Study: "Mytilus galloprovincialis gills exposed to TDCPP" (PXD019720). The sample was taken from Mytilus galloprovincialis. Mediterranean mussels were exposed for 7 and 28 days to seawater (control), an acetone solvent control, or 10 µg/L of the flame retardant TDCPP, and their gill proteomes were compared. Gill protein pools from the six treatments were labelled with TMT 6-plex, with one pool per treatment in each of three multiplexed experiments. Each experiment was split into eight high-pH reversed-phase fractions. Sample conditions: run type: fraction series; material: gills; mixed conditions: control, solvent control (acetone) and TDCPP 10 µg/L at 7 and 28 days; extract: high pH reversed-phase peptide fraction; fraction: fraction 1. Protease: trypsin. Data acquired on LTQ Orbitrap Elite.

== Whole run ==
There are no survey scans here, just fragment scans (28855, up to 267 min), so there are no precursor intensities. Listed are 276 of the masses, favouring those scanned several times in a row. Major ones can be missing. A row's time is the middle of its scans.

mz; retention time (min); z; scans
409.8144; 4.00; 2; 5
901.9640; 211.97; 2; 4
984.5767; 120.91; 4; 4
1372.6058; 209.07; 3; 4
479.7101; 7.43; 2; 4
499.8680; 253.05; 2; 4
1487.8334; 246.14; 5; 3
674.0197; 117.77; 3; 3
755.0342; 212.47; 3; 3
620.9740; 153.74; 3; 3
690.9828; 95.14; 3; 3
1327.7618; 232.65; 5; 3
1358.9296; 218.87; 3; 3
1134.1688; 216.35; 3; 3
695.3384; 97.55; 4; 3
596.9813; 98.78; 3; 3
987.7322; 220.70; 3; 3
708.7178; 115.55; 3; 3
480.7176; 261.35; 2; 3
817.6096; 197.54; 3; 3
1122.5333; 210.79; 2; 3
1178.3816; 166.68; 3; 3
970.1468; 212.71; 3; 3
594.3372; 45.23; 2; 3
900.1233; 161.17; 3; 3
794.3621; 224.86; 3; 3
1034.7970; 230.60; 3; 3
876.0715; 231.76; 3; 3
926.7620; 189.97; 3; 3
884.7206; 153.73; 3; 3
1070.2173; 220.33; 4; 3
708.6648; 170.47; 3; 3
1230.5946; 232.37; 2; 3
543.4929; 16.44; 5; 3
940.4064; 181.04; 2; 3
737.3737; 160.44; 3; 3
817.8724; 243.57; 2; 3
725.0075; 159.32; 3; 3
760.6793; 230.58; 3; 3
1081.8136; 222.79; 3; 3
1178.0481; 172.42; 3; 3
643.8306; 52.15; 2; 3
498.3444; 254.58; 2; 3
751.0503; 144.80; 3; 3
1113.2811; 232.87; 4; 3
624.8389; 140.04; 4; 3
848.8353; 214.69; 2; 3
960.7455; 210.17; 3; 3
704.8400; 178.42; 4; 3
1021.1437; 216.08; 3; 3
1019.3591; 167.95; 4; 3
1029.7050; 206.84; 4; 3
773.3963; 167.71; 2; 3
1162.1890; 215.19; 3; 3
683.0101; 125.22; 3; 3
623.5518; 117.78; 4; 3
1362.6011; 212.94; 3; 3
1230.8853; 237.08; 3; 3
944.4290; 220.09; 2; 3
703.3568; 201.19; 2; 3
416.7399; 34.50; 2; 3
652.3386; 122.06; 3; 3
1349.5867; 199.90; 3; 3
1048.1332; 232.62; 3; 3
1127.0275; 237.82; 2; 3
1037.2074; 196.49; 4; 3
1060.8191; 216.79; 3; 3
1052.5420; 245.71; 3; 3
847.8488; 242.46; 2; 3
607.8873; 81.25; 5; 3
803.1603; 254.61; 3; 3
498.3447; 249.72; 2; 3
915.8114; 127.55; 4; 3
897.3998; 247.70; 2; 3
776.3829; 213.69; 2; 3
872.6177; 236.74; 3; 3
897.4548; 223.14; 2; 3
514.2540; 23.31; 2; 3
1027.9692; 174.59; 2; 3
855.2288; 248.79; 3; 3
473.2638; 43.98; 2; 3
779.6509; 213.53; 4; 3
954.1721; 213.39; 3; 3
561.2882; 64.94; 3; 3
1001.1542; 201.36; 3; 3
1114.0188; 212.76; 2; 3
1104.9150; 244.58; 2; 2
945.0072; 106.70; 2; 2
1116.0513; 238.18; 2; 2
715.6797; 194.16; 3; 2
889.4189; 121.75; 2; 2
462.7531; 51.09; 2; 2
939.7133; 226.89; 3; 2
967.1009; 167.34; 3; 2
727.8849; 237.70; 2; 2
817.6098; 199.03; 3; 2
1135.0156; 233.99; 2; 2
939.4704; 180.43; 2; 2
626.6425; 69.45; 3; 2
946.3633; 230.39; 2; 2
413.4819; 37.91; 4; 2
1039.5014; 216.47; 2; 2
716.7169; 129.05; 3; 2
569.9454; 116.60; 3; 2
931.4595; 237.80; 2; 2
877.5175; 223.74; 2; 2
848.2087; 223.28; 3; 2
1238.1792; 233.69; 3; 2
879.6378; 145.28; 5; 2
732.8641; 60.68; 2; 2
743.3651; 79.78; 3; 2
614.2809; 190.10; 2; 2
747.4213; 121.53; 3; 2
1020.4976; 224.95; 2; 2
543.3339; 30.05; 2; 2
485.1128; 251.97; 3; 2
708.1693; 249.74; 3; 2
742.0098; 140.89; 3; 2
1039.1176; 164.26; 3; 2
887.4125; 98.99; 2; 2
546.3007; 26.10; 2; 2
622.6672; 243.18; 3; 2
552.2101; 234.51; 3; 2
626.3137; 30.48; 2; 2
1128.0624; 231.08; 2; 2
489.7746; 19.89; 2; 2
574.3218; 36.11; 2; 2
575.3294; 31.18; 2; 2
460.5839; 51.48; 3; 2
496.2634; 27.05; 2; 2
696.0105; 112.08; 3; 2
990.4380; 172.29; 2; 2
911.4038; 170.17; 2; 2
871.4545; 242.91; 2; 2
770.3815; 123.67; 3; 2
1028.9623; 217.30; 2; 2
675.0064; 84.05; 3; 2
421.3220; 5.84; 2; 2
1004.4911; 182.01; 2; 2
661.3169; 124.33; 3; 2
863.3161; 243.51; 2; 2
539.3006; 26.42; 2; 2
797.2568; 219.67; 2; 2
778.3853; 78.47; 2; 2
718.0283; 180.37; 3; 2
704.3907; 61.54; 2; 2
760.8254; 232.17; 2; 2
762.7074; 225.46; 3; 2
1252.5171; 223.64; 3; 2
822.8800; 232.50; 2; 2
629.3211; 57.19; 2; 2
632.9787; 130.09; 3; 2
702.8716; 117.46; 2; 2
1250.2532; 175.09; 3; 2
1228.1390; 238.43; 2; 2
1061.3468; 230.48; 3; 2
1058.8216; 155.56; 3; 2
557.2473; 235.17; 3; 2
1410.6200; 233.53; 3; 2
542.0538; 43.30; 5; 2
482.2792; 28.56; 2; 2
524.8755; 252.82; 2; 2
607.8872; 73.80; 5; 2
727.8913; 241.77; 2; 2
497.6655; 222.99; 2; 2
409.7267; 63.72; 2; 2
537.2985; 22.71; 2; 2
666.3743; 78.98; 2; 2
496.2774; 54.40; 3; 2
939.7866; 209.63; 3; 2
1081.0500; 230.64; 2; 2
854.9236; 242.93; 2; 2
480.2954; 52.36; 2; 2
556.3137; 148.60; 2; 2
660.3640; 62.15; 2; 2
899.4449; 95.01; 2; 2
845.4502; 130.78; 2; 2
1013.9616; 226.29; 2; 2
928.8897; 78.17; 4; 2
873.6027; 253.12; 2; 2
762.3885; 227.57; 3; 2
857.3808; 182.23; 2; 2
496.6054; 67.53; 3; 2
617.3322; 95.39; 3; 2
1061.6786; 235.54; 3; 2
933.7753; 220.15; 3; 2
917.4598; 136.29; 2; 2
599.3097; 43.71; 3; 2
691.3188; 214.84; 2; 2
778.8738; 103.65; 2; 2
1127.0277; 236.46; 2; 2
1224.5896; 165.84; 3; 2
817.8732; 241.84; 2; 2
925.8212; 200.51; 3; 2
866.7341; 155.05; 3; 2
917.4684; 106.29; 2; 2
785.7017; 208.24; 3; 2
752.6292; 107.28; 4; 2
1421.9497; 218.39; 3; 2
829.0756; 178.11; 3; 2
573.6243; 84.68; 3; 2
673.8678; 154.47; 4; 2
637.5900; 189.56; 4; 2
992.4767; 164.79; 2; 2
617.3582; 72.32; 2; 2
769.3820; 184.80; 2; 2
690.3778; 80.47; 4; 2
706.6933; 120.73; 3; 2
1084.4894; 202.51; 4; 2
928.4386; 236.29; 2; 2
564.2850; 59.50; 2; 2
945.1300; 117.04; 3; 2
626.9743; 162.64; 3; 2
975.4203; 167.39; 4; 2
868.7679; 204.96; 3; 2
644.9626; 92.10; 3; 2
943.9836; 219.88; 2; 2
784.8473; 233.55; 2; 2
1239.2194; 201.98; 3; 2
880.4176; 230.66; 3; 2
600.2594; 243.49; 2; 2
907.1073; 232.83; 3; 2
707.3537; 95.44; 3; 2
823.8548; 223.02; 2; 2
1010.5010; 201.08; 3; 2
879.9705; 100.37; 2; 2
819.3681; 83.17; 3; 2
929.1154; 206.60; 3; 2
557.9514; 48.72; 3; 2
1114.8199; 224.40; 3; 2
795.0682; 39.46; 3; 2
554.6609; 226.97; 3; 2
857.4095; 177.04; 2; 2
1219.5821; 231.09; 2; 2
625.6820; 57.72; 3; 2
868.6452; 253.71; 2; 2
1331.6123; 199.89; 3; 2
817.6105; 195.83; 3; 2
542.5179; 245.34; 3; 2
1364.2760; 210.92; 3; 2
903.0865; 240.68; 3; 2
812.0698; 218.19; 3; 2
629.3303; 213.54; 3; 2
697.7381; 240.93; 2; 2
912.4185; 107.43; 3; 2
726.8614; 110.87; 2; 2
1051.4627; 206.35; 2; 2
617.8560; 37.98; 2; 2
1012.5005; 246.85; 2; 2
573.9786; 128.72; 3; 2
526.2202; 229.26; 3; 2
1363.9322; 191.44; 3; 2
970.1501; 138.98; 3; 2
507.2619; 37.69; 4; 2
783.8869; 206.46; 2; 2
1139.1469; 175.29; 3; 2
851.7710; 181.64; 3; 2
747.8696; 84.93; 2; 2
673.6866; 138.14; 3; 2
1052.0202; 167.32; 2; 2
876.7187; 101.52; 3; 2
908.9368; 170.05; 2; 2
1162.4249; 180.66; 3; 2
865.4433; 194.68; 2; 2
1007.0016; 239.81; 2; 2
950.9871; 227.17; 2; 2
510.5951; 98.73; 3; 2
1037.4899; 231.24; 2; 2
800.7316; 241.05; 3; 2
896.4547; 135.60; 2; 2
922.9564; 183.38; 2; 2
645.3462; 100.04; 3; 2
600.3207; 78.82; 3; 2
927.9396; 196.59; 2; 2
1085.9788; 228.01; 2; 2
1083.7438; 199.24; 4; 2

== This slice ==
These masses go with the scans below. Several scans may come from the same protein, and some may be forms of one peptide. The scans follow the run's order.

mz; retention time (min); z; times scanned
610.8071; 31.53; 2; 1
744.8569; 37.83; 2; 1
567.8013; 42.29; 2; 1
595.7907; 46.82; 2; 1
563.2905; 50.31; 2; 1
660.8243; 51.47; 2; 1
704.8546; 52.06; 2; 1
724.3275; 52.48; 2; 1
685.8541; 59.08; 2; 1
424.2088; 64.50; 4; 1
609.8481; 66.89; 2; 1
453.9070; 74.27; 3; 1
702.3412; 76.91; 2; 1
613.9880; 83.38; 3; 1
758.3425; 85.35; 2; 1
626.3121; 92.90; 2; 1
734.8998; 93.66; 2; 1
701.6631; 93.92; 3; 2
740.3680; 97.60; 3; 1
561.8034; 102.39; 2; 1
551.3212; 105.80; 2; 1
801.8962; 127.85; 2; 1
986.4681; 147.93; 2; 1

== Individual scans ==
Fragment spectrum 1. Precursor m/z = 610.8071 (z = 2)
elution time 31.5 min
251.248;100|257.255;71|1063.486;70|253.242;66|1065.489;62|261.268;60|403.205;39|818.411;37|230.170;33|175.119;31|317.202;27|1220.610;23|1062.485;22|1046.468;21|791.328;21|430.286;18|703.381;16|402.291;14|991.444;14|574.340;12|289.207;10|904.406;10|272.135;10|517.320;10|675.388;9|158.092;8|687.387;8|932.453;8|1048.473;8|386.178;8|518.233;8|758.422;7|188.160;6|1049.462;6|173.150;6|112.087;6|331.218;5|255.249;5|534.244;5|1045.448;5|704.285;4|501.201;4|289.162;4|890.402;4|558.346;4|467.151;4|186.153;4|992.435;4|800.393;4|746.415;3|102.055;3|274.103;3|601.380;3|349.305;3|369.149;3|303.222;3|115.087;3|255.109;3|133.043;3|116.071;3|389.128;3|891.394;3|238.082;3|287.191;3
Assigned peaks:
| m/z | ion |
|---|---|
| 102.055 | immonium E |
| 112.087 | immonium R-NH3 |
| 158.092 | y1-NH3 |
| 175.119 | y1 |
| 230.170 | whole tag |
| 272.135 | y2-NH3 |
| 274.103 | internal-SGE |
| 289.162 | y2 |
| 289.207 | a1 |
| 317.202 | b1 |
| 386.178 | y3-NH3 |
| 389.128 | internal-SGED |
| 402.291 | a2 |
| 403.205 | y3 |
| 430.286 | b2 |
| 501.201 | y4-NH3 |
| 517.320 | b3 |
| 518.233 | y4 |
| 574.340 | b4 |
| 675.388 | a5 |
| 703.381 | b5 |
| 791.328 | y7 |
| 800.393 | b6-H2O |
| 818.411 | b6 |
| 904.406 | y8 |
| 932.453 | b7 |
| 1220.610 | precursor |
Best match: [TMT6plex]-SISGEDNNR (firm)

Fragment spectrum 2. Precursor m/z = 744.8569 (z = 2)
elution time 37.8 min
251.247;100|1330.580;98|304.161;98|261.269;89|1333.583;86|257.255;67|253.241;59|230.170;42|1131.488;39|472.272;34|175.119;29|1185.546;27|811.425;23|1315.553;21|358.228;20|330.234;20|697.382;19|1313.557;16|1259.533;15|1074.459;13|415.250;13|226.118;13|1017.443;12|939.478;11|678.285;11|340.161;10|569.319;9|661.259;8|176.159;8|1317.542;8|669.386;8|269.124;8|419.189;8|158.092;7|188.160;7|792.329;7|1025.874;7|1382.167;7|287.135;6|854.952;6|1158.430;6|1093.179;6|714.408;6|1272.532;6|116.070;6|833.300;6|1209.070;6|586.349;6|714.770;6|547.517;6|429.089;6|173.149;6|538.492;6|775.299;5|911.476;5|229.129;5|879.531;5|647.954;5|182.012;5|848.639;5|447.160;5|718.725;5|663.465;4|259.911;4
Assigned peaks:
| m/z | ion |
|---|---|
| 158.092 | y1-NH3 |
| 175.119 | y1 |
| 230.170 | whole tag |
| 287.135 | y2-NH3 |
| 304.161 | y2 |
| 330.234 | a1 |
| 340.161 | internal-PQN |
| 358.228 | b1 |
| 415.250 | b2 |
| 419.189 | y3 |
| 472.272 | b3 |
| 569.319 | b4 |
| 661.259 | y5-NH3 |
| 669.386 | a5 |
| 678.285 | y5 |
| 697.382 | b5 |
| 775.299 | y6-NH3 |
| 792.329 | y6 |
| 811.425 | b6 |
| 939.478 | b7 |
| 1017.443 | y8 |
| 1074.459 | y9 |
| 1131.488 | y10 |
| 1185.546 | b9 |
Best match: [TMT6plex]-QGGPQNQMDER (firm)

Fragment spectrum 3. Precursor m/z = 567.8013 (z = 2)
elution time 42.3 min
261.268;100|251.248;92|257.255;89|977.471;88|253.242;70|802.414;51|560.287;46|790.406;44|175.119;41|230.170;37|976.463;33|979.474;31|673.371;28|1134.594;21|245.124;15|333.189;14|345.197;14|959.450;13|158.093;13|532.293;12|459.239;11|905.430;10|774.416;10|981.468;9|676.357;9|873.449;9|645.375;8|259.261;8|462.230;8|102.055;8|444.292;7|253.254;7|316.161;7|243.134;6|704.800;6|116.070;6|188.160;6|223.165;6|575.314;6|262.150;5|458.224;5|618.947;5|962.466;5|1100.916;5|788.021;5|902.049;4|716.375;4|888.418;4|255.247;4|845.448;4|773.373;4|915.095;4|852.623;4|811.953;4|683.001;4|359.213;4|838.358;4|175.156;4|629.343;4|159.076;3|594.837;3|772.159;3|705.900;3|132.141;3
Assigned peaks:
| m/z | ion |
|---|---|
| 102.055 | immonium E |
| 158.093 | y1-NH3 |
| 175.119 | y1 |
| 230.170 | whole tag |
| 245.124 | y2-NH3 |
| 262.150 | y2 |
| 316.161 | y3-NH3 |
| 333.189 | y3 |
| 345.197 | b1 |
| 458.224 | internal-NTLE |
| 459.239 | b2 |
| 462.230 | y4 |
| 532.293 | a3 |
| 560.287 | b3 |
| 575.314 | y5 |
| 645.375 | a4 |
| 673.371 | b4 |
| 676.357 | y6 |
| 773.373 | y7-NH3 |
| 774.416 | a5 |
| 790.406 | y7 |
| 802.414 | b5 |
| 873.449 | b6 |
| 1134.594 | precursor |
Best match: [TMT6plex]-DNTLEASR (firm)

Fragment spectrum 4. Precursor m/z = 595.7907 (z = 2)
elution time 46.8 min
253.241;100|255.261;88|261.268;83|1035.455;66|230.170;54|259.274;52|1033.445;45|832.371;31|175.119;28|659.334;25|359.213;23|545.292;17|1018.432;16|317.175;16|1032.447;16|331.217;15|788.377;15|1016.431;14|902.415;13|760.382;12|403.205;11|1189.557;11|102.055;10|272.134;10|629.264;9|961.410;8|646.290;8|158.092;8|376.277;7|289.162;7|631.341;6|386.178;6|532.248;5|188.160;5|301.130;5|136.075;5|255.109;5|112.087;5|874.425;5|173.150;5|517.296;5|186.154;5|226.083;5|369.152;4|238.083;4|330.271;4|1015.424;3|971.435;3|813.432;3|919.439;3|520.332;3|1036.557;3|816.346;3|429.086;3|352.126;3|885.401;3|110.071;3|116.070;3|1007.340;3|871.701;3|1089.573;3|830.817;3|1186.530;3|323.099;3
Assigned peaks:
| m/z | ion |
|---|---|
| 102.055 | immonium E |
| 112.087 | immonium R-NH3 |
| 158.092 | y1-NH3 |
| 175.119 | y1 |
| 230.170 | whole tag |
| 272.134 | y2-NH3 |
| 289.162 | y2 |
| 331.217 | a1 |
| 359.213 | b1 |
| 386.178 | y3-NH3 |
| 403.205 | y3 |
| 517.296 | a2 |
| 532.248 | y4 |
| 545.292 | b2 |
| 629.264 | y5-NH3 |
| 631.341 | a3 |
| 646.290 | y5 |
| 659.334 | b3 |
| 760.382 | a4 |
| 788.377 | b4 |
| 832.371 | y6 |
| 874.425 | a5 |
| 885.401 | b5-NH3 |
| 902.415 | b5 |
Best match: [TMT6plex]-EWNENNR (firm)

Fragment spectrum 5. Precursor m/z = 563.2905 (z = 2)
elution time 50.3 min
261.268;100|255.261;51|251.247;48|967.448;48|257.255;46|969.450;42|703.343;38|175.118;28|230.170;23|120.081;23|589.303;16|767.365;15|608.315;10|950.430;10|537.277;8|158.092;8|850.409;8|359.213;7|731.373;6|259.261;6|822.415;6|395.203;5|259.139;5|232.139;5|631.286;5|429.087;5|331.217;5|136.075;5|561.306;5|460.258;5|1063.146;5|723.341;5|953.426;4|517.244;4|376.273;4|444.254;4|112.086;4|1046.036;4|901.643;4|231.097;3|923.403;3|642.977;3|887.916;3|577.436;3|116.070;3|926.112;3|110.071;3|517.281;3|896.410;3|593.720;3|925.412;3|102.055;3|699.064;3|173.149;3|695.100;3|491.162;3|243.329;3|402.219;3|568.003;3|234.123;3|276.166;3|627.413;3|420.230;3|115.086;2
Assigned peaks:
| m/z | ion |
|---|---|
| 102.055 | immonium E |
| 112.086 | immonium R-NH3 |
| 120.081 | immonium F |
| 158.092 | y1-NH3 |
| 175.118 | y1 |
| 230.170 | whole tag |
| 259.139 | y2-NH3 |
| 276.166 | y2 |
| 331.217 | a1 |
| 359.213 | b1 |
| 460.258 | b2 |
| 537.277 | y4 |
| 561.306 | a3 |
| 589.303 | b3 |
| 703.343 | b4 |
| 767.365 | y6 |
| 822.415 | a5 |
| 850.409 | b5 |
Best match: [TMT6plex]-ETENFTR (firm)

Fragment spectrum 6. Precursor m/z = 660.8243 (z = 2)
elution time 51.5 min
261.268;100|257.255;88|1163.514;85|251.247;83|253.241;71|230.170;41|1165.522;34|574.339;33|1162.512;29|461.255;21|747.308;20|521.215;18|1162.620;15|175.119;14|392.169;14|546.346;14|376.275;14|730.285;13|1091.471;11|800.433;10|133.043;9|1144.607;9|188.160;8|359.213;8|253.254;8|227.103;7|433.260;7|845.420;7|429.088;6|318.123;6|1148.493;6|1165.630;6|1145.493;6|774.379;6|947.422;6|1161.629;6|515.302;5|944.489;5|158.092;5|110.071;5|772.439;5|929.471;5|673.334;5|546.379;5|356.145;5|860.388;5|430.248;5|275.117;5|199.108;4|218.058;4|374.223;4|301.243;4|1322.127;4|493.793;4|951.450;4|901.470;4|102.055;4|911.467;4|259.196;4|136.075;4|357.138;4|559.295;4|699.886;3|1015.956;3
Assigned peaks:
| m/z | ion |
|---|---|
| 102.055 | immonium E |
| 133.043 | immonium C(cam) |
| 158.092 | y1-NH3 |
| 175.119 | y1 |
| 230.170 | whole tag |
| 259.196 | a1 |
| 318.123 | y2-NH3 |
| 374.223 | b2 |
| 392.169 | y3 |
| 433.260 | a3 |
| 461.255 | b3 |
| 521.215 | y4 |
| 546.346 | a4 |
| 574.339 | b4 |
| 730.285 | y6-NH3 |
| 747.308 | y6 |
| 772.439 | a6 |
| 800.433 | b6 |
| 860.388 | y7 |
| 911.467 | b7-H2O |
| 929.471 | b7 |
| 947.422 | y8 |
Best match: [TMT6plex]-GSSLPEEGC[Carbamidomethyl]R (firm)

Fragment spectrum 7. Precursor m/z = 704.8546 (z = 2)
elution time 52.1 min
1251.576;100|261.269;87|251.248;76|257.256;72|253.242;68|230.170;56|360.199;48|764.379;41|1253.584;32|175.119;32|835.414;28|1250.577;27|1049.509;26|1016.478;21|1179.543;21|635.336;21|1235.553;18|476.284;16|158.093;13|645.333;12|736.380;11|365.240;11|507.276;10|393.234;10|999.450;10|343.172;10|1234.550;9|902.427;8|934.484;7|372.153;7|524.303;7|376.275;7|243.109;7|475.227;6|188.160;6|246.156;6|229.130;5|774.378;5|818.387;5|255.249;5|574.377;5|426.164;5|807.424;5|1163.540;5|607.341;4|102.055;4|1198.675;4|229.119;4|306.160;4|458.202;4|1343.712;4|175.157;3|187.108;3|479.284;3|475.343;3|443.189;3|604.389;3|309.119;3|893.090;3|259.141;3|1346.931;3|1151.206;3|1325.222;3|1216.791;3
Assigned peaks:
| m/z | ion |
|---|---|
| 102.055 | immonium E |
| 158.093 | y1-NH3 |
| 175.119 | y1 |
| 229.130 | y2-NH3 |
| 230.170 | whole tag |
| 246.156 | y2 |
| 343.172 | y3-NH3 |
| 360.199 | y3 |
| 365.240 | a1 |
| 372.153 | internal-NQE |
| 393.234 | b1 |
| 443.189 | internal-NQEA |
| 458.202 | y4-NH3 |
| 475.227 | y4 |
| 479.284 | a2 |
| 507.276 | b2 |
| 607.341 | a3 |
| 635.336 | b3 |
| 645.333 | y6 |
| 736.380 | a4 |
| 764.379 | b4 |
| 774.378 | y7 |
| 807.424 | a5 |
| 818.387 | b5-NH3 |
| 835.414 | b5 |
| 902.427 | y8 |
| 934.484 | b6 |
| 999.450 | y9-NH3 |
| 1016.478 | y9 |
| 1049.509 | b7 |
Best match: [TMT6plex]-YNQEAVDNAR (firm)

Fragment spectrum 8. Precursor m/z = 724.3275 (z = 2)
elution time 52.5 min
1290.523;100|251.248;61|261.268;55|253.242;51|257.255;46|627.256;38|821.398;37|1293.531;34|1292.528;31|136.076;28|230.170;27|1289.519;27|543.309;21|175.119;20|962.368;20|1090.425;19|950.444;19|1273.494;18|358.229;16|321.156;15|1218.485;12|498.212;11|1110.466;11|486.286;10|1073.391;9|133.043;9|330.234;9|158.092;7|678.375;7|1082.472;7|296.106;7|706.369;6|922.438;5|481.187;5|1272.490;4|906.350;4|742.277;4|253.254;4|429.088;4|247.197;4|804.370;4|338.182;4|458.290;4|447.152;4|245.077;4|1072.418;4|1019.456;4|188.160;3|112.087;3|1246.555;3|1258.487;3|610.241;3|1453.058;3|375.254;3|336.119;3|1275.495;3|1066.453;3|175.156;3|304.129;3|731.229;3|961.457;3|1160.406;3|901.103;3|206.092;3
Assigned peaks:
| m/z | ion |
|---|---|
| 112.087 | immonium R-NH3 |
| 133.043 | immonium C(cam) |
| 136.076 | immonium Y |
| 158.092 | y1-NH3 |
| 175.119 | y1 |
| 230.170 | whole tag |
| 321.156 | y2-NH3 |
| 330.234 | a1 |
| 336.119 | internal-GYD |
| 338.182 | y2 |
| 358.229 | b1 |
| 458.290 | a2 |
| 481.187 | y3-NH3 |
| 486.286 | b2 |
| 498.212 | y3 |
| 543.309 | b3 |
| 627.256 | y4 |
| 678.375 | a4 |
| 706.369 | b4 |
| 742.277 | y5 |
| 804.370 | b5-NH3 |
| 821.398 | b5 |
| 950.444 | b6 |
| 962.368 | y7 |
| 1072.418 | y8-H2O |
| 1073.391 | y8-NH3 |
| 1082.472 | a7 |
| 1090.425 | y8 |
| 1110.466 | b7 |
Best match: [TMT6plex]-QQGYDEC[Carbamidomethyl]YR (firm)

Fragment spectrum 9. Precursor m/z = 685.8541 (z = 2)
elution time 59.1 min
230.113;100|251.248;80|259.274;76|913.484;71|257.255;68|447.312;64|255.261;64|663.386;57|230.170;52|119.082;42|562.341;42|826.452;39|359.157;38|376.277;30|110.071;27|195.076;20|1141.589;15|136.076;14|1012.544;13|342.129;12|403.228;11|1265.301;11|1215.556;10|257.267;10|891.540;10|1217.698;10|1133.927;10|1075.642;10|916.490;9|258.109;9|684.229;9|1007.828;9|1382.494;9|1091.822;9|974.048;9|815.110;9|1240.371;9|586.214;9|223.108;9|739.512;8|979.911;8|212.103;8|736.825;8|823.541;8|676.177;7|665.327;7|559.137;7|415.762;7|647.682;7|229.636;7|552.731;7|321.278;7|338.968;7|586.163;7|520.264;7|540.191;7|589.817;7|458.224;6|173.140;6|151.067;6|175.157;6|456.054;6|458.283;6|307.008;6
Assigned peaks:
| m/z | ion |
|---|---|
| 136.076 | immonium Y |
| 212.103 | b2-H2O |
| 230.113 | b2 |
| 230.170 | whole tag |
| 342.129 | b3-NH3 |
| 359.157 | b3 |
| 376.277 | y1 |
| 447.312 | y2 |
| 458.224 | b4 |
| 562.341 | y3 |
| 663.386 | y4 |
| 826.452 | y5 |
| 913.484 | y6 |
| 1012.544 | y7 |
| 1141.589 | y8 |
Best match: TQEVSYTDAK[TMT6plex] (firm)

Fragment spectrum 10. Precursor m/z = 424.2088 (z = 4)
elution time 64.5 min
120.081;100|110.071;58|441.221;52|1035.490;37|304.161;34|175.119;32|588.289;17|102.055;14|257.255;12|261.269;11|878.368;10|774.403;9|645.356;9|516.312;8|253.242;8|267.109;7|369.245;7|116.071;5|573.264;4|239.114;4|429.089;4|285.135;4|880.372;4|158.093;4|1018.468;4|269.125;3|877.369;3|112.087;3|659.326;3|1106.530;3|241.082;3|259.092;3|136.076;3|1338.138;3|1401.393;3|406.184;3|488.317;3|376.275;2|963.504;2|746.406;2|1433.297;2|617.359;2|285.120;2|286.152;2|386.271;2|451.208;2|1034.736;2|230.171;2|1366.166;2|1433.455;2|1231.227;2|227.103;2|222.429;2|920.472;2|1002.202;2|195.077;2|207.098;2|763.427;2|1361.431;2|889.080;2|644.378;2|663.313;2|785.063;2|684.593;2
Assigned peaks:
| m/z | ion |
|---|---|
| 102.055 | immonium E |
| 110.071 | immonium H |
| 112.087 | immonium R-NH3 |
| 120.081 | immonium F |
| 158.093 | y1-NH3 |
| 175.119 | y1 |
| 230.171 | whole tag |
| 239.114 | internal-HE-CO |
| 241.082 | internal-EE-H2O |
| 259.092 | internal-EE |
| 267.109 | internal-HE |
| 285.135 | internal-FH |
| 286.152 | y2-H2O |
| 304.161 | y2 |
| 386.271 | b1 |
| 441.221 | y3 |
| 516.312 | b2-NH3 |
| 588.289 | y4 |
| 644.378 | b3-H2O |
| 645.356 | b3-NH3 |
| 659.326 | y5 |
| 774.403 | b4-NH3 |
| 920.472 | b5 |
| 1018.468 | b6-NH3 |
| 1035.490 | b6 |
| 1106.530 | b7 |
Best match: [TMT6plex]-RFEEEDAFHER (firm)

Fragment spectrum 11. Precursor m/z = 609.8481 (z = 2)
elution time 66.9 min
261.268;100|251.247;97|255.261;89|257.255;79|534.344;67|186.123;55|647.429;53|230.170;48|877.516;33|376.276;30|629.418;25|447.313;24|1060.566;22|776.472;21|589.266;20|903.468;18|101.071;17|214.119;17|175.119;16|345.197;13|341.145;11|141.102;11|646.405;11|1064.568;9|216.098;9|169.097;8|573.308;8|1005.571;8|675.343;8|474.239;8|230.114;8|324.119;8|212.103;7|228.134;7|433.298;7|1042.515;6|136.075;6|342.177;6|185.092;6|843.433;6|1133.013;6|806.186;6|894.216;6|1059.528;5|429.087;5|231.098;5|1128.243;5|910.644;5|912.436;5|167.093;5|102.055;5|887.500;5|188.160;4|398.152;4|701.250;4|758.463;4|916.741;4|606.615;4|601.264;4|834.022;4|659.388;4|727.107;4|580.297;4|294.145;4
Assigned peaks:
| m/z | ion |
|---|---|
| 101.071 | immonium Q |
| 102.055 | immonium E |
| 186.123 | a2 |
| 214.119 | b2 |
| 230.170 | whole tag |
| 342.177 | b3 |
| 376.276 | y1 |
| 447.313 | y2 |
| 534.344 | y3 |
| 629.418 | y4-H2O |
| 647.429 | y4 |
| 758.463 | y5-H2O |
| 776.472 | y5 |
| 877.516 | y6 |
| 1005.571 | y7 |
Best match: NVQTELSAK[TMT6plex] (firm)

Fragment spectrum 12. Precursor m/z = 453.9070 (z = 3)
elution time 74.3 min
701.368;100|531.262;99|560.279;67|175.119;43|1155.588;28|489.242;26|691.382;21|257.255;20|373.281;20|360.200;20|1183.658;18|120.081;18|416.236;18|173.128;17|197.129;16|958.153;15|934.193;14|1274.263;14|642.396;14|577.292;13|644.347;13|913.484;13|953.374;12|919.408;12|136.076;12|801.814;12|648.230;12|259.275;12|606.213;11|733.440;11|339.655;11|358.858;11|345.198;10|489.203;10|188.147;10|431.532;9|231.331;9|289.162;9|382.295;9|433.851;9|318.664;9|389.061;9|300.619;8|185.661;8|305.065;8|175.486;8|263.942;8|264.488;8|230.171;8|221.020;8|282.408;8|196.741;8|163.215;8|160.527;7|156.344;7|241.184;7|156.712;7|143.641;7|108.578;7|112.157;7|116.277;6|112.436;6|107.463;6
Assigned peaks:
| m/z | ion |
|---|---|
| 175.119 | y1 |
| 230.171 | whole tag |
| 289.162 | y2 |
| 345.198 | b1 |
| 360.200 | y3 |
| 416.236 | b2 |
| 489.242 | y4 |
| 531.262 | b3 |
| 560.279 | y5 |
| 644.347 | b4 |
| 701.368 | b5 |
Best match: [TMT6plex]-DADIGVAEANR (firm)

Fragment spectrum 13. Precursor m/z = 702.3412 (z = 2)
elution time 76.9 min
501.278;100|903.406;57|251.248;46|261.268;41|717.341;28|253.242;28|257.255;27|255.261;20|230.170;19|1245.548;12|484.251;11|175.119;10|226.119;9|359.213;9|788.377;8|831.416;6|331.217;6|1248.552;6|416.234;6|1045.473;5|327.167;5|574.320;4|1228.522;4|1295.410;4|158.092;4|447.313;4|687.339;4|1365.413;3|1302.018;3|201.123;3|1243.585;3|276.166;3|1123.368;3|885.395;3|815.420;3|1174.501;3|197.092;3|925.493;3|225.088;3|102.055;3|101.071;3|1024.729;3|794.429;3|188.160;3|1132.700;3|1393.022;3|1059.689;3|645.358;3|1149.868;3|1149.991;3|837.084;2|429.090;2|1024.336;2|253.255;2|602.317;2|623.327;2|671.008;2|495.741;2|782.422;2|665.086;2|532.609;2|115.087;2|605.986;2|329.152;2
Assigned peaks:
| m/z | ion |
|---|---|
| 101.071 | immonium Q |
| 102.055 | immonium E |
| 158.092 | y1-NH3 |
| 175.119 | y1 |
| 226.119 | internal-PQ |
| 230.170 | whole tag |
| 276.166 | y2 |
| 327.167 | internal-PQT |
| 331.217 | a1 |
| 359.213 | b1 |
| 416.234 | b2 |
| 484.251 | y4-NH3 |
| 501.278 | y4 |
| 574.320 | a3 |
| 602.317 | b3 |
| 687.339 | y6 |
| 717.341 | b4 |
| 788.377 | b5 |
| 885.395 | b6-H2O |
| 903.406 | b6 |
| 1045.473 | y9 |
Best match: [TMT6plex]-EGWDADPQTR (firm)

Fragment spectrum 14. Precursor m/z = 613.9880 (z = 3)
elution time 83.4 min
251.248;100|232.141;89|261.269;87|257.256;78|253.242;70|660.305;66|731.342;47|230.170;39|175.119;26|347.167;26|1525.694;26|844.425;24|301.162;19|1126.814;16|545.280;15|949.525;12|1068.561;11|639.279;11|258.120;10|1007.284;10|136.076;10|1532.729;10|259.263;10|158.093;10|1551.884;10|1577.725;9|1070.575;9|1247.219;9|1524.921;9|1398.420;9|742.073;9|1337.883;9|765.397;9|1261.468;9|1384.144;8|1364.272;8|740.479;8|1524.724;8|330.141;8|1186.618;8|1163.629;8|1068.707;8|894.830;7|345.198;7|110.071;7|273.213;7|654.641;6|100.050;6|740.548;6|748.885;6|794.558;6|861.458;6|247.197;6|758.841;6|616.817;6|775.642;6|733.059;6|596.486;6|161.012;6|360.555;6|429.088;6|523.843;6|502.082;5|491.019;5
Assigned peaks:
| m/z | ion |
|---|---|
| 136.076 | immonium Y |
| 158.093 | y1-NH3 |
| 175.119 | y1 |
| 230.170 | whole tag |
| 232.141 | y2 |
| 330.141 | y3-NH3 |
| 345.198 | b1 |
| 347.167 | y3 |
| 545.280 | b3 |
| 639.279 | y5 |
| 660.305 | b4 |
| 731.342 | b5 |
| 765.397 | internal-K[TMT6plex]YEN[Deamidated] |
| 844.425 | b6 |
| 1163.629 | y8-NH3 |
Best match: [TMT6plex]-DAEDAIK[TMT6plex]YEN[Deamidated]GR (good)

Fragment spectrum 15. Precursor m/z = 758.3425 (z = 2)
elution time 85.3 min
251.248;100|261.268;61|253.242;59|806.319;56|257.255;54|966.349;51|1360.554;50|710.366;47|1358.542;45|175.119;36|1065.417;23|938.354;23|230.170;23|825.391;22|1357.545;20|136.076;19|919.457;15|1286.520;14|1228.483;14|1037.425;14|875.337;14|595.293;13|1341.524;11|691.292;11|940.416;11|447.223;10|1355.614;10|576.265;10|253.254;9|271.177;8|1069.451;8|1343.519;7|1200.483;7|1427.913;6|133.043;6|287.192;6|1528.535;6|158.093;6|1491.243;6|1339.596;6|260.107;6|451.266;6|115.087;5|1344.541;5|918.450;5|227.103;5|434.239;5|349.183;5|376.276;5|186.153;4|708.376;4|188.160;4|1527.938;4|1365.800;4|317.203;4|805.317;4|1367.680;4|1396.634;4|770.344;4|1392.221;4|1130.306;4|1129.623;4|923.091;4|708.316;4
Assigned peaks:
| m/z | ion |
|---|---|
| 133.043 | immonium C(cam) |
| 136.076 | immonium Y |
| 158.093 | y1-NH3 |
| 175.119 | y1 |
| 230.170 | whole tag |
| 271.177 | y2-NH3 |
| 287.192 | b1 |
| 434.239 | y3-NH3 |
| 447.223 | b2 |
| 451.266 | y3 |
| 576.265 | b3 |
| 691.292 | b4 |
| 710.366 | y5 |
| 806.319 | b5 |
| 825.391 | y6 |
| 938.354 | a6 |
| 940.416 | y7 |
| 966.349 | b6 |
| 1037.425 | a7 |
| 1065.417 | b7 |
| 1200.483 | a8 |
| 1228.483 | b8 |
Best match: [TMT6plex]-GC[Carbamidomethyl]EDDC[Carbamidomethyl]VYLR (firm)

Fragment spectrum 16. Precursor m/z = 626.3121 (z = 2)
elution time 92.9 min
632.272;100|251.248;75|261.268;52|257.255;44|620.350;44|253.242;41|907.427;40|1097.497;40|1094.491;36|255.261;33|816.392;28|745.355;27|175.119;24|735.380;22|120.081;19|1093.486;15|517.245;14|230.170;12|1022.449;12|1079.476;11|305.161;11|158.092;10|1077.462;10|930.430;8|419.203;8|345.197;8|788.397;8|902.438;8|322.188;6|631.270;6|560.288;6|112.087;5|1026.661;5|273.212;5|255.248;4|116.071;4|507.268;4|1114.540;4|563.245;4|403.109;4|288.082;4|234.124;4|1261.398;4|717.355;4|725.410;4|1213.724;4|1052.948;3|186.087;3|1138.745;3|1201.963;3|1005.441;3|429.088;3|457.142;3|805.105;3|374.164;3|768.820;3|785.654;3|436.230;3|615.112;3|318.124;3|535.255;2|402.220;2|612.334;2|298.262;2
Assigned peaks:
| m/z | ion |
|---|---|
| 112.087 | immonium R-NH3 |
| 120.081 | immonium F |
| 158.092 | y1-NH3 |
| 175.119 | y1 |
| 186.087 | internal-AN |
| 230.170 | whole tag |
| 288.082 | internal-GDD |
| 305.161 | y2-NH3 |
| 322.188 | y2 |
| 345.197 | b1 |
| 402.220 | b2 |
| 419.203 | y3-NH3 |
| 436.230 | y3 |
| 507.268 | y4 |
| 517.245 | b3 |
| 620.350 | y5 |
| 632.272 | b4 |
| 735.380 | y6 |
| 745.355 | b5 |
| 788.397 | a6 |
| 816.392 | b6 |
| 902.438 | a7 |
| 907.427 | y8 |
| 930.430 | b7 |
Best match: [TMT6plex]-DGDDIANFR (firm)

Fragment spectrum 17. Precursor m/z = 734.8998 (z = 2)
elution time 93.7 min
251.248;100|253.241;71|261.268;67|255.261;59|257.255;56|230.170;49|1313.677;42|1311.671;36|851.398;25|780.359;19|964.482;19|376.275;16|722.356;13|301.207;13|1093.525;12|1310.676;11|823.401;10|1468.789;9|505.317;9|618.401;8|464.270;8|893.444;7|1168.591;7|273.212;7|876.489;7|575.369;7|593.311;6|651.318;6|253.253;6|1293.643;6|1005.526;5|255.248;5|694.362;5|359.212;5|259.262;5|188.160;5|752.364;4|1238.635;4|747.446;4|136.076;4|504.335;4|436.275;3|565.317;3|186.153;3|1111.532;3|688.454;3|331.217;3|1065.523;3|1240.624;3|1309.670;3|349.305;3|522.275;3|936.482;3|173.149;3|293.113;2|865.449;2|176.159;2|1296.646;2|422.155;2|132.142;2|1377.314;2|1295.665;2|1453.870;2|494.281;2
Assigned peaks:
| m/z | ion |
|---|---|
| 136.076 | immonium Y |
| 230.170 | whole tag |
| 273.212 | a1 |
| 301.207 | b1 |
| 376.275 | y1 |
| 422.155 | internal-YEE |
| 436.275 | a2 |
| 464.270 | b2 |
| 505.317 | y2 |
| 565.317 | a3 |
| 593.311 | b3 |
| 618.401 | y3 |
| 694.362 | a4 |
| 722.356 | b4 |
| 747.446 | y4 |
| 823.401 | a5 |
| 851.398 | b5 |
| 876.489 | y5 |
| 936.482 | a6 |
| 964.482 | b6 |
| 1005.526 | y6 |
| 1065.523 | a7 |
| 1093.525 | b7 |
| 1168.591 | y7 |
| 1468.789 | precursor |
Best match: [TMT6plex]-AYEEEIEK[TMT6plex] (firm)
Probable co-eluting peptide: [TMT6plex]-EYEEIAQK[TMT6plex] [z=2] - y2 504.335, b2 522.275, y3 575.369, b3 651.318, y4 688.454, b4 780.359, b5 893.444

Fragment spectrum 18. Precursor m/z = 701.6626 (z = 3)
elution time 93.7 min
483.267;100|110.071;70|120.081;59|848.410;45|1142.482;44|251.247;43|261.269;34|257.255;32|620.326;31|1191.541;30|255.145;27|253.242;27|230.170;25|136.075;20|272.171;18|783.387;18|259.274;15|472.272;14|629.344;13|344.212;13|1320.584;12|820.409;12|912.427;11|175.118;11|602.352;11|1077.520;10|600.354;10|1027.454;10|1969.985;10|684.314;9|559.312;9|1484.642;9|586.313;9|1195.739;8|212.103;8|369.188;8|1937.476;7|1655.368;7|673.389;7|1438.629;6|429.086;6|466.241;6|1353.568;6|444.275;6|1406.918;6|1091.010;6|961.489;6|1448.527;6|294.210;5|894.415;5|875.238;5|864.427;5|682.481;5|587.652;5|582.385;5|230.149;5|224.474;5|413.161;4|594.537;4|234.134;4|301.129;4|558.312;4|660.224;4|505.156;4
Assigned peaks:
| m/z | ion |
|---|---|
| 110.071 | immonium H |
| 120.081 | immonium F |
| 136.075 | immonium Y |
| 175.118 | y1 |
| 212.103 | internal-PN |
| 230.170 | whole tag |
| 255.145 | y2-NH3 |
| 272.171 | y2 |
| 301.129 | internal-YH |
| 344.212 | b1 |
| 369.188 | y3-NH3 |
| 444.275 | a2 |
| 466.241 | y4-NH3 |
| 472.272 | b2 |
| 483.267 | y4 |
| 558.312 | a3 |
| 586.313 | b3 |
| 620.326 | y5 |
| 684.314 | b4-NH3 |
| 783.387 | y6 |
| 820.409 | a5 |
| 848.410 | b5 |
| 894.415 | y7-H2O |
| 912.427 | y7 |
| 961.489 | b6 |
| 1027.454 | y8 |
| 1142.482 | y9 |
| 1191.541 | b8 |
| 1320.584 | b9 |
Best match: [TMT6plex]-NQNDFLDDEYHPNPR (firm)

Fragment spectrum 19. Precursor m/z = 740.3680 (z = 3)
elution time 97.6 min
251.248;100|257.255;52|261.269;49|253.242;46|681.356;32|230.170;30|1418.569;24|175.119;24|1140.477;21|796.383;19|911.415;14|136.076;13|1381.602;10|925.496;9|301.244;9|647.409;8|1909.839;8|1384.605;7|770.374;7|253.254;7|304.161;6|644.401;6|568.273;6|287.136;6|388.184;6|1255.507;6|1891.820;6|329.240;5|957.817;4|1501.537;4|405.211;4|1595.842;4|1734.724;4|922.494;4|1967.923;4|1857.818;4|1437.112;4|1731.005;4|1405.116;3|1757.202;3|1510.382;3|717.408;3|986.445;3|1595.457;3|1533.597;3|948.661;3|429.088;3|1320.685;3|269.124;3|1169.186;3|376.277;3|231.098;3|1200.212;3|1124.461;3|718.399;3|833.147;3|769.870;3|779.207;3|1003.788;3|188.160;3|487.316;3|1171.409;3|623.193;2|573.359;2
Assigned peaks:
| m/z | ion |
|---|---|
| 136.076 | immonium Y |
| 175.119 | y1 |
| 230.170 | whole tag |
| 287.136 | y2-NH3 |
| 301.244 | a1 |
| 304.161 | y2 |
| 329.240 | b1 |
| 388.184 | y3-NH3 |
| 405.211 | y3 |
| 568.273 | y4 |
| 681.356 | y5 |
| 769.870 | b9 2+ |
| 796.383 | y6 |
| 911.415 | y7 |
| 1140.477 | y9 |
| 1255.507 | y10 |
| 1418.569 | y11 |
| 1533.597 | y12 |
Best match: [TMT6plex]-VK[TMT6plex]DYDNDDDLYTER (firm)

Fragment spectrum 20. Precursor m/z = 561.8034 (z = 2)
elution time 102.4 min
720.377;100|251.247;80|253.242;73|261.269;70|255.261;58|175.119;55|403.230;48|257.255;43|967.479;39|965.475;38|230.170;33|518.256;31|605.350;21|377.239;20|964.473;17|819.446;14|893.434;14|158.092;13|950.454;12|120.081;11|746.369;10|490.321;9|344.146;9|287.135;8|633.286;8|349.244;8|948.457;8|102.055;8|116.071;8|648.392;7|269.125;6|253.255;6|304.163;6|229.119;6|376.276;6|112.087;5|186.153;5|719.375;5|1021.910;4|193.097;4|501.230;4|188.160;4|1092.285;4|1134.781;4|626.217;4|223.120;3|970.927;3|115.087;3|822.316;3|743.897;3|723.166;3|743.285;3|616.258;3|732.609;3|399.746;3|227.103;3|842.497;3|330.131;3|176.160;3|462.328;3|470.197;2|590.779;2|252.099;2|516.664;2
Assigned peaks:
| m/z | ion |
|---|---|
| 102.055 | immonium E |
| 112.087 | immonium R-NH3 |
| 120.081 | immonium F |
| 158.092 | y1-NH3 |
| 175.119 | y1 |
| 230.170 | whole tag |
| 287.135 | y2-NH3 |
| 304.163 | y2 |
| 330.131 | internal-DDV |
| 344.146 | internal-IDD |
| 349.244 | a1 |
| 377.239 | b1 |
| 403.230 | y3 |
| 462.328 | a2 |
| 490.321 | b2 |
| 501.230 | y4-NH3 |
| 518.256 | y4 |
| 605.350 | b3 |
| 616.258 | y5-NH3 |
| 633.286 | y5 |
| 720.377 | b4 |
| 746.369 | y6 |
| 819.446 | b5 |
Best match: [TMT6plex]-FIDDVER (firm)

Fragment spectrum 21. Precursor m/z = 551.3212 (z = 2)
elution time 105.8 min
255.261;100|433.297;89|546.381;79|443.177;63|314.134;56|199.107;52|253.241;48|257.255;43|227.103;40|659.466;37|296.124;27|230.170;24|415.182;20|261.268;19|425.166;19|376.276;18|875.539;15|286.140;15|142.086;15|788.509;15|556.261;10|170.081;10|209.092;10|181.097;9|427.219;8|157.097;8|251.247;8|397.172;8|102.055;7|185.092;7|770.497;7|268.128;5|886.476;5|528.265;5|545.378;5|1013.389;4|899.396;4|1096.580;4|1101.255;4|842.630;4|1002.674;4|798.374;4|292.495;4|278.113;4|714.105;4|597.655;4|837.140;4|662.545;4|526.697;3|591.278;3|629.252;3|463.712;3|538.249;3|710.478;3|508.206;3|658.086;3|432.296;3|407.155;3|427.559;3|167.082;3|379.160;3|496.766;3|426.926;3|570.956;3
Assigned peaks:
| m/z | ion |
|---|---|
| 102.055 | immonium E |
| 181.097 | b2-H2O |
| 199.107 | b2 |
| 230.170 | whole tag |
| 286.140 | a3 |
| 296.124 | b3-H2O |
| 314.134 | b3 |
| 376.276 | y1 |
| 427.219 | b4 |
| 433.297 | y2 |
| 528.265 | a5 |
| 538.249 | b5-H2O |
| 546.381 | y3 |
| 556.261 | b5 |
| 770.497 | y5-H2O |
| 788.509 | y5 |
Best match: TPDIELGK[TMT6plex] (fair); TPDILEGK[TMT6plex] (speculative)

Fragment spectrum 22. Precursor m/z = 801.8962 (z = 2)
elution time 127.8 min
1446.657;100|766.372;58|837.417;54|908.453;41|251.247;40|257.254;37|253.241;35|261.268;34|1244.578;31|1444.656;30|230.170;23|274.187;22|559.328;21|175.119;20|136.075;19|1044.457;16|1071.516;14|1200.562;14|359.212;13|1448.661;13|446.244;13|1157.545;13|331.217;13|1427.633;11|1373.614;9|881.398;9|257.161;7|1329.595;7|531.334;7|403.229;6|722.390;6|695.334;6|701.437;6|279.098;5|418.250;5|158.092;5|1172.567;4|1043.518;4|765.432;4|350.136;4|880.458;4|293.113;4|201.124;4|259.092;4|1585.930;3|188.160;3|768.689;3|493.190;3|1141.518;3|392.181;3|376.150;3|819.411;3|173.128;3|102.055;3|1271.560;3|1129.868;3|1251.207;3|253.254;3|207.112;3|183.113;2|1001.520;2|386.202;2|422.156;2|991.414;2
Assigned peaks:
| m/z | ion |
|---|---|
| 102.055 | immonium E |
| 136.075 | immonium Y |
| 158.092 | y1-NH3 |
| 173.128 | internal-SI-CO |
| 175.119 | y1 |
| 183.113 | internal-SI-H2O |
| 201.124 | internal-SI |
| 230.170 | whole tag |
| 257.161 | y2-NH3 |
| 259.092 | internal-EE |
| 274.187 | y2 |
| 279.098 | internal-YD |
| 293.113 | internal-YE |
| 331.217 | a1 |
| 350.136 | internal-YDA |
| 359.212 | b1 |
| 386.202 | y3-NH3 |
| 392.181 | internal-IYD |
| 403.229 | y3 |
| 418.250 | a2 |
| 422.156 | internal-YEE |
| 446.244 | b2 |
| 493.190 | internal-AYEE |
| 531.334 | a3 |
| 559.328 | b3 |
| 695.334 | y5 |
| 722.390 | b4 |
| 766.372 | y6 |
| 819.411 | b5-H2O |
| 837.417 | b5 |
| 880.458 | a6 |
| 881.398 | y7 |
| 908.453 | b6 |
| 1043.518 | a7 |
| 1044.457 | y8 |
| 1071.516 | b7 |
| 1157.545 | y9 |
| 1172.567 | a8 |
| 1200.562 | b8 |
| 1244.578 | y10 |
| 1329.595 | b9 |
Best match: [TMT6plex]-ESIYDAYEEVR (firm)

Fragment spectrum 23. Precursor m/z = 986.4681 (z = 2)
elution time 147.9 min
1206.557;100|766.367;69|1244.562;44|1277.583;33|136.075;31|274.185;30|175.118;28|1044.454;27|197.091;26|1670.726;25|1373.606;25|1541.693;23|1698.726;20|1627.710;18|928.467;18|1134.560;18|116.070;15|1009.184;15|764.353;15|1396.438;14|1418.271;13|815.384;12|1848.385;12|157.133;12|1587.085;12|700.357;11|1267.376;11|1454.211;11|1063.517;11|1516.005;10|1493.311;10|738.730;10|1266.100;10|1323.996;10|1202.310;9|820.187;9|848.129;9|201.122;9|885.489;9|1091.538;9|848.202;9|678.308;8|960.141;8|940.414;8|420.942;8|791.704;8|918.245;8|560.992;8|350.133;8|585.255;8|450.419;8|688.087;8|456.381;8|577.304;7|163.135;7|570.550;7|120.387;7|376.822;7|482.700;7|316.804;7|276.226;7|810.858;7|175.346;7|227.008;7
Relative to scan 22, this peptide measures about 369.14 Da heavier. Shared peaks include that scan's y1, y2, y6, y8 and y10. Shifted by that mass: that scan's b2 to 815.384 (b7 here), b3 to 928.467 (b8 here), b4 to 1091.538 (b9 here), b5 to 1206.557 (b10 here), b6 to 1277.583 (b11 here).
Assigned peaks:
| m/z | ion |
|---|---|
| 116.070 | a1 |
| 136.075 | immonium Y |
| 175.118 | y1 |
| 197.091 | b2-H2O |
| 201.122 | internal-SI |
| 274.185 | y2 |
| 350.133 | internal-YDA |
| 678.308 | y5-NH3 |
| 766.367 | y6 |
| 815.384 | b7 |
| 928.467 | b8 |
| 1044.454 | y8 |
| 1091.538 | b9 |
| 1206.557 | b10 |
| 1244.562 | y10 |
| 1277.583 | b11 |
| 1373.606 | y11 |
| 1627.710 | y13-NH3 |
| 1698.726 | b14 |
Best match: [Acetyl]-TAIDRESIYDAYEEVR (firm)

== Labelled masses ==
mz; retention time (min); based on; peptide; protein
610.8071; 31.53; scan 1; [TMT6plex]-SISGEDNNR; G8 domain-containing protein (A0A8B6BGH7)
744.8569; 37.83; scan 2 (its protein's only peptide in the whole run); [TMT6plex]-QGGPQNQMDER; Insulin-like growth factor 2 mRNA-binding protein 1 (A0A8B6DGX5) (rests on one peptide)
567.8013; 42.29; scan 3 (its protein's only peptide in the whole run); [TMT6plex]-DNTLEASR; Serine/threonine-protein phosphatase 2A regulatory subunit B (A0A8B6E4W6) (rests on one peptide)
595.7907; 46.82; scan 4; [TMT6plex]-EWNENNR; Amine oxidase domain-containing protein (A0A8B6G0C0)
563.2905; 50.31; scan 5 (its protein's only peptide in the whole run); [TMT6plex]-ETENFTR; DZIP3-like HEPN domain-containing protein (A0A8B6H7Y4) (rests on one peptide)
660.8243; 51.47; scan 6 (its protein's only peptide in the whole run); [TMT6plex]-GSSLPEEGC[Carbamidomethyl]R; Nuclear pore complex protein Nup210 (A0A8B6F7I0) (rests on one peptide)
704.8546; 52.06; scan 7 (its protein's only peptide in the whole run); [TMT6plex]-YNQEAVDNAR; Beta'-coat protein (A0A8B6CNW7) (rests on one peptide)
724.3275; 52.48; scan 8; [TMT6plex]-QQGYDEC[Carbamidomethyl]YR; Splicing factor, arginine/serine-rich 7 (A0A8B6FVC3)
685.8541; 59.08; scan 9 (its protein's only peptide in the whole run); TQEVSYTDAK[TMT6plex]; Glycogen synthase kinase 3 beta (A0A8B6CP94) (rests on one peptide)
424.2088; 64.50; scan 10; [TMT6plex]-RFEEEDAFHER; Transglutaminase 1 (A0A8B6FEN0)
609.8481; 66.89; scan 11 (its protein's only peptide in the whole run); NVQTELSAK[TMT6plex]; Signal transducer and activator of transcription 5B (A0A8B6EWX1) (rests on one peptide)
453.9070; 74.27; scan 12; [TMT6plex]-DADIGVAEANR; Flotillin (A0A8B6CV11)
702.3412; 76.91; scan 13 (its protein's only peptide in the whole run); [TMT6plex]-EGWDADPQTR; COP9 signalosome complex subunit 8 (A0A8B6DE25) (rests on one peptide)
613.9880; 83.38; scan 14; [TMT6plex]-DAEDAIK[TMT6plex]YEN[Deamidated]GR; Splicing factor, arginine/serine-rich 7 (A0A8B6FVC3)
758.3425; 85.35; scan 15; [TMT6plex]-GC[Carbamidomethyl]EDDC[Carbamidomethyl]VYLR; G8 domain-containing protein (A0A8B6BGH7)
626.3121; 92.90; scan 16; [TMT6plex]-DGDDIANFR; G8 domain-containing protein (A0A8B6BGH7)
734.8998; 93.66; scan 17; [TMT6plex]-AYEEEIEK[TMT6plex]; 2-oxoglutarate dehydrogenase, mitochondrial (A0A8B6CYF0)
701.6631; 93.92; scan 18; [TMT6plex]-NQNDFLDDEYHPNPR; G8 domain-containing protein (A0A8B6BGH7)
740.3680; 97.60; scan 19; [TMT6plex]-VK[TMT6plex]DYDNDDDLYTER; G8 domain-containing protein (A0A8B6BGH7)
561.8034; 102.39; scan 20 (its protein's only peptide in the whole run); [TMT6plex]-FIDDVER; Serine hydroxymethyltransferase (A0A8B6GKD8) (rests on one peptide)
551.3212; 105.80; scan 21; TPDIELGK[TMT6plex] (uncertain); -
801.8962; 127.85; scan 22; [TMT6plex]-ESIYDAYEEVR; ADF-H domain-containing protein (A0A8B6CEA7)
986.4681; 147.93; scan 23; [Acetyl]-TAIDRESIYDAYEEVR; ADF-H domain-containing protein (A0A8B6CEA7)

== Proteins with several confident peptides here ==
- Scans 1, 15, 16, 18 and 19: 5 peptides of G8 domain-containing protein (MGAL_10B015038, A0A8B6BGH7). These scans cover residues 641-650, 801-823, 1003-1017 and 1074-1082 of its 1107 residues.
- Scans 8 and 14: 2 peptides of Splicing factor, arginine/serine-rich 7 (MGAL_10B021270, A0A8B6FVC3). These scans cover residues 56-67 and 91-99 of its 251 residues.
- Scans 22 and 23: 2 peptides of ADF-H domain-containing protein (MGAL_10B009277, A0A8B6CEA7). These scans cover residues 2-17 of its 81 residues.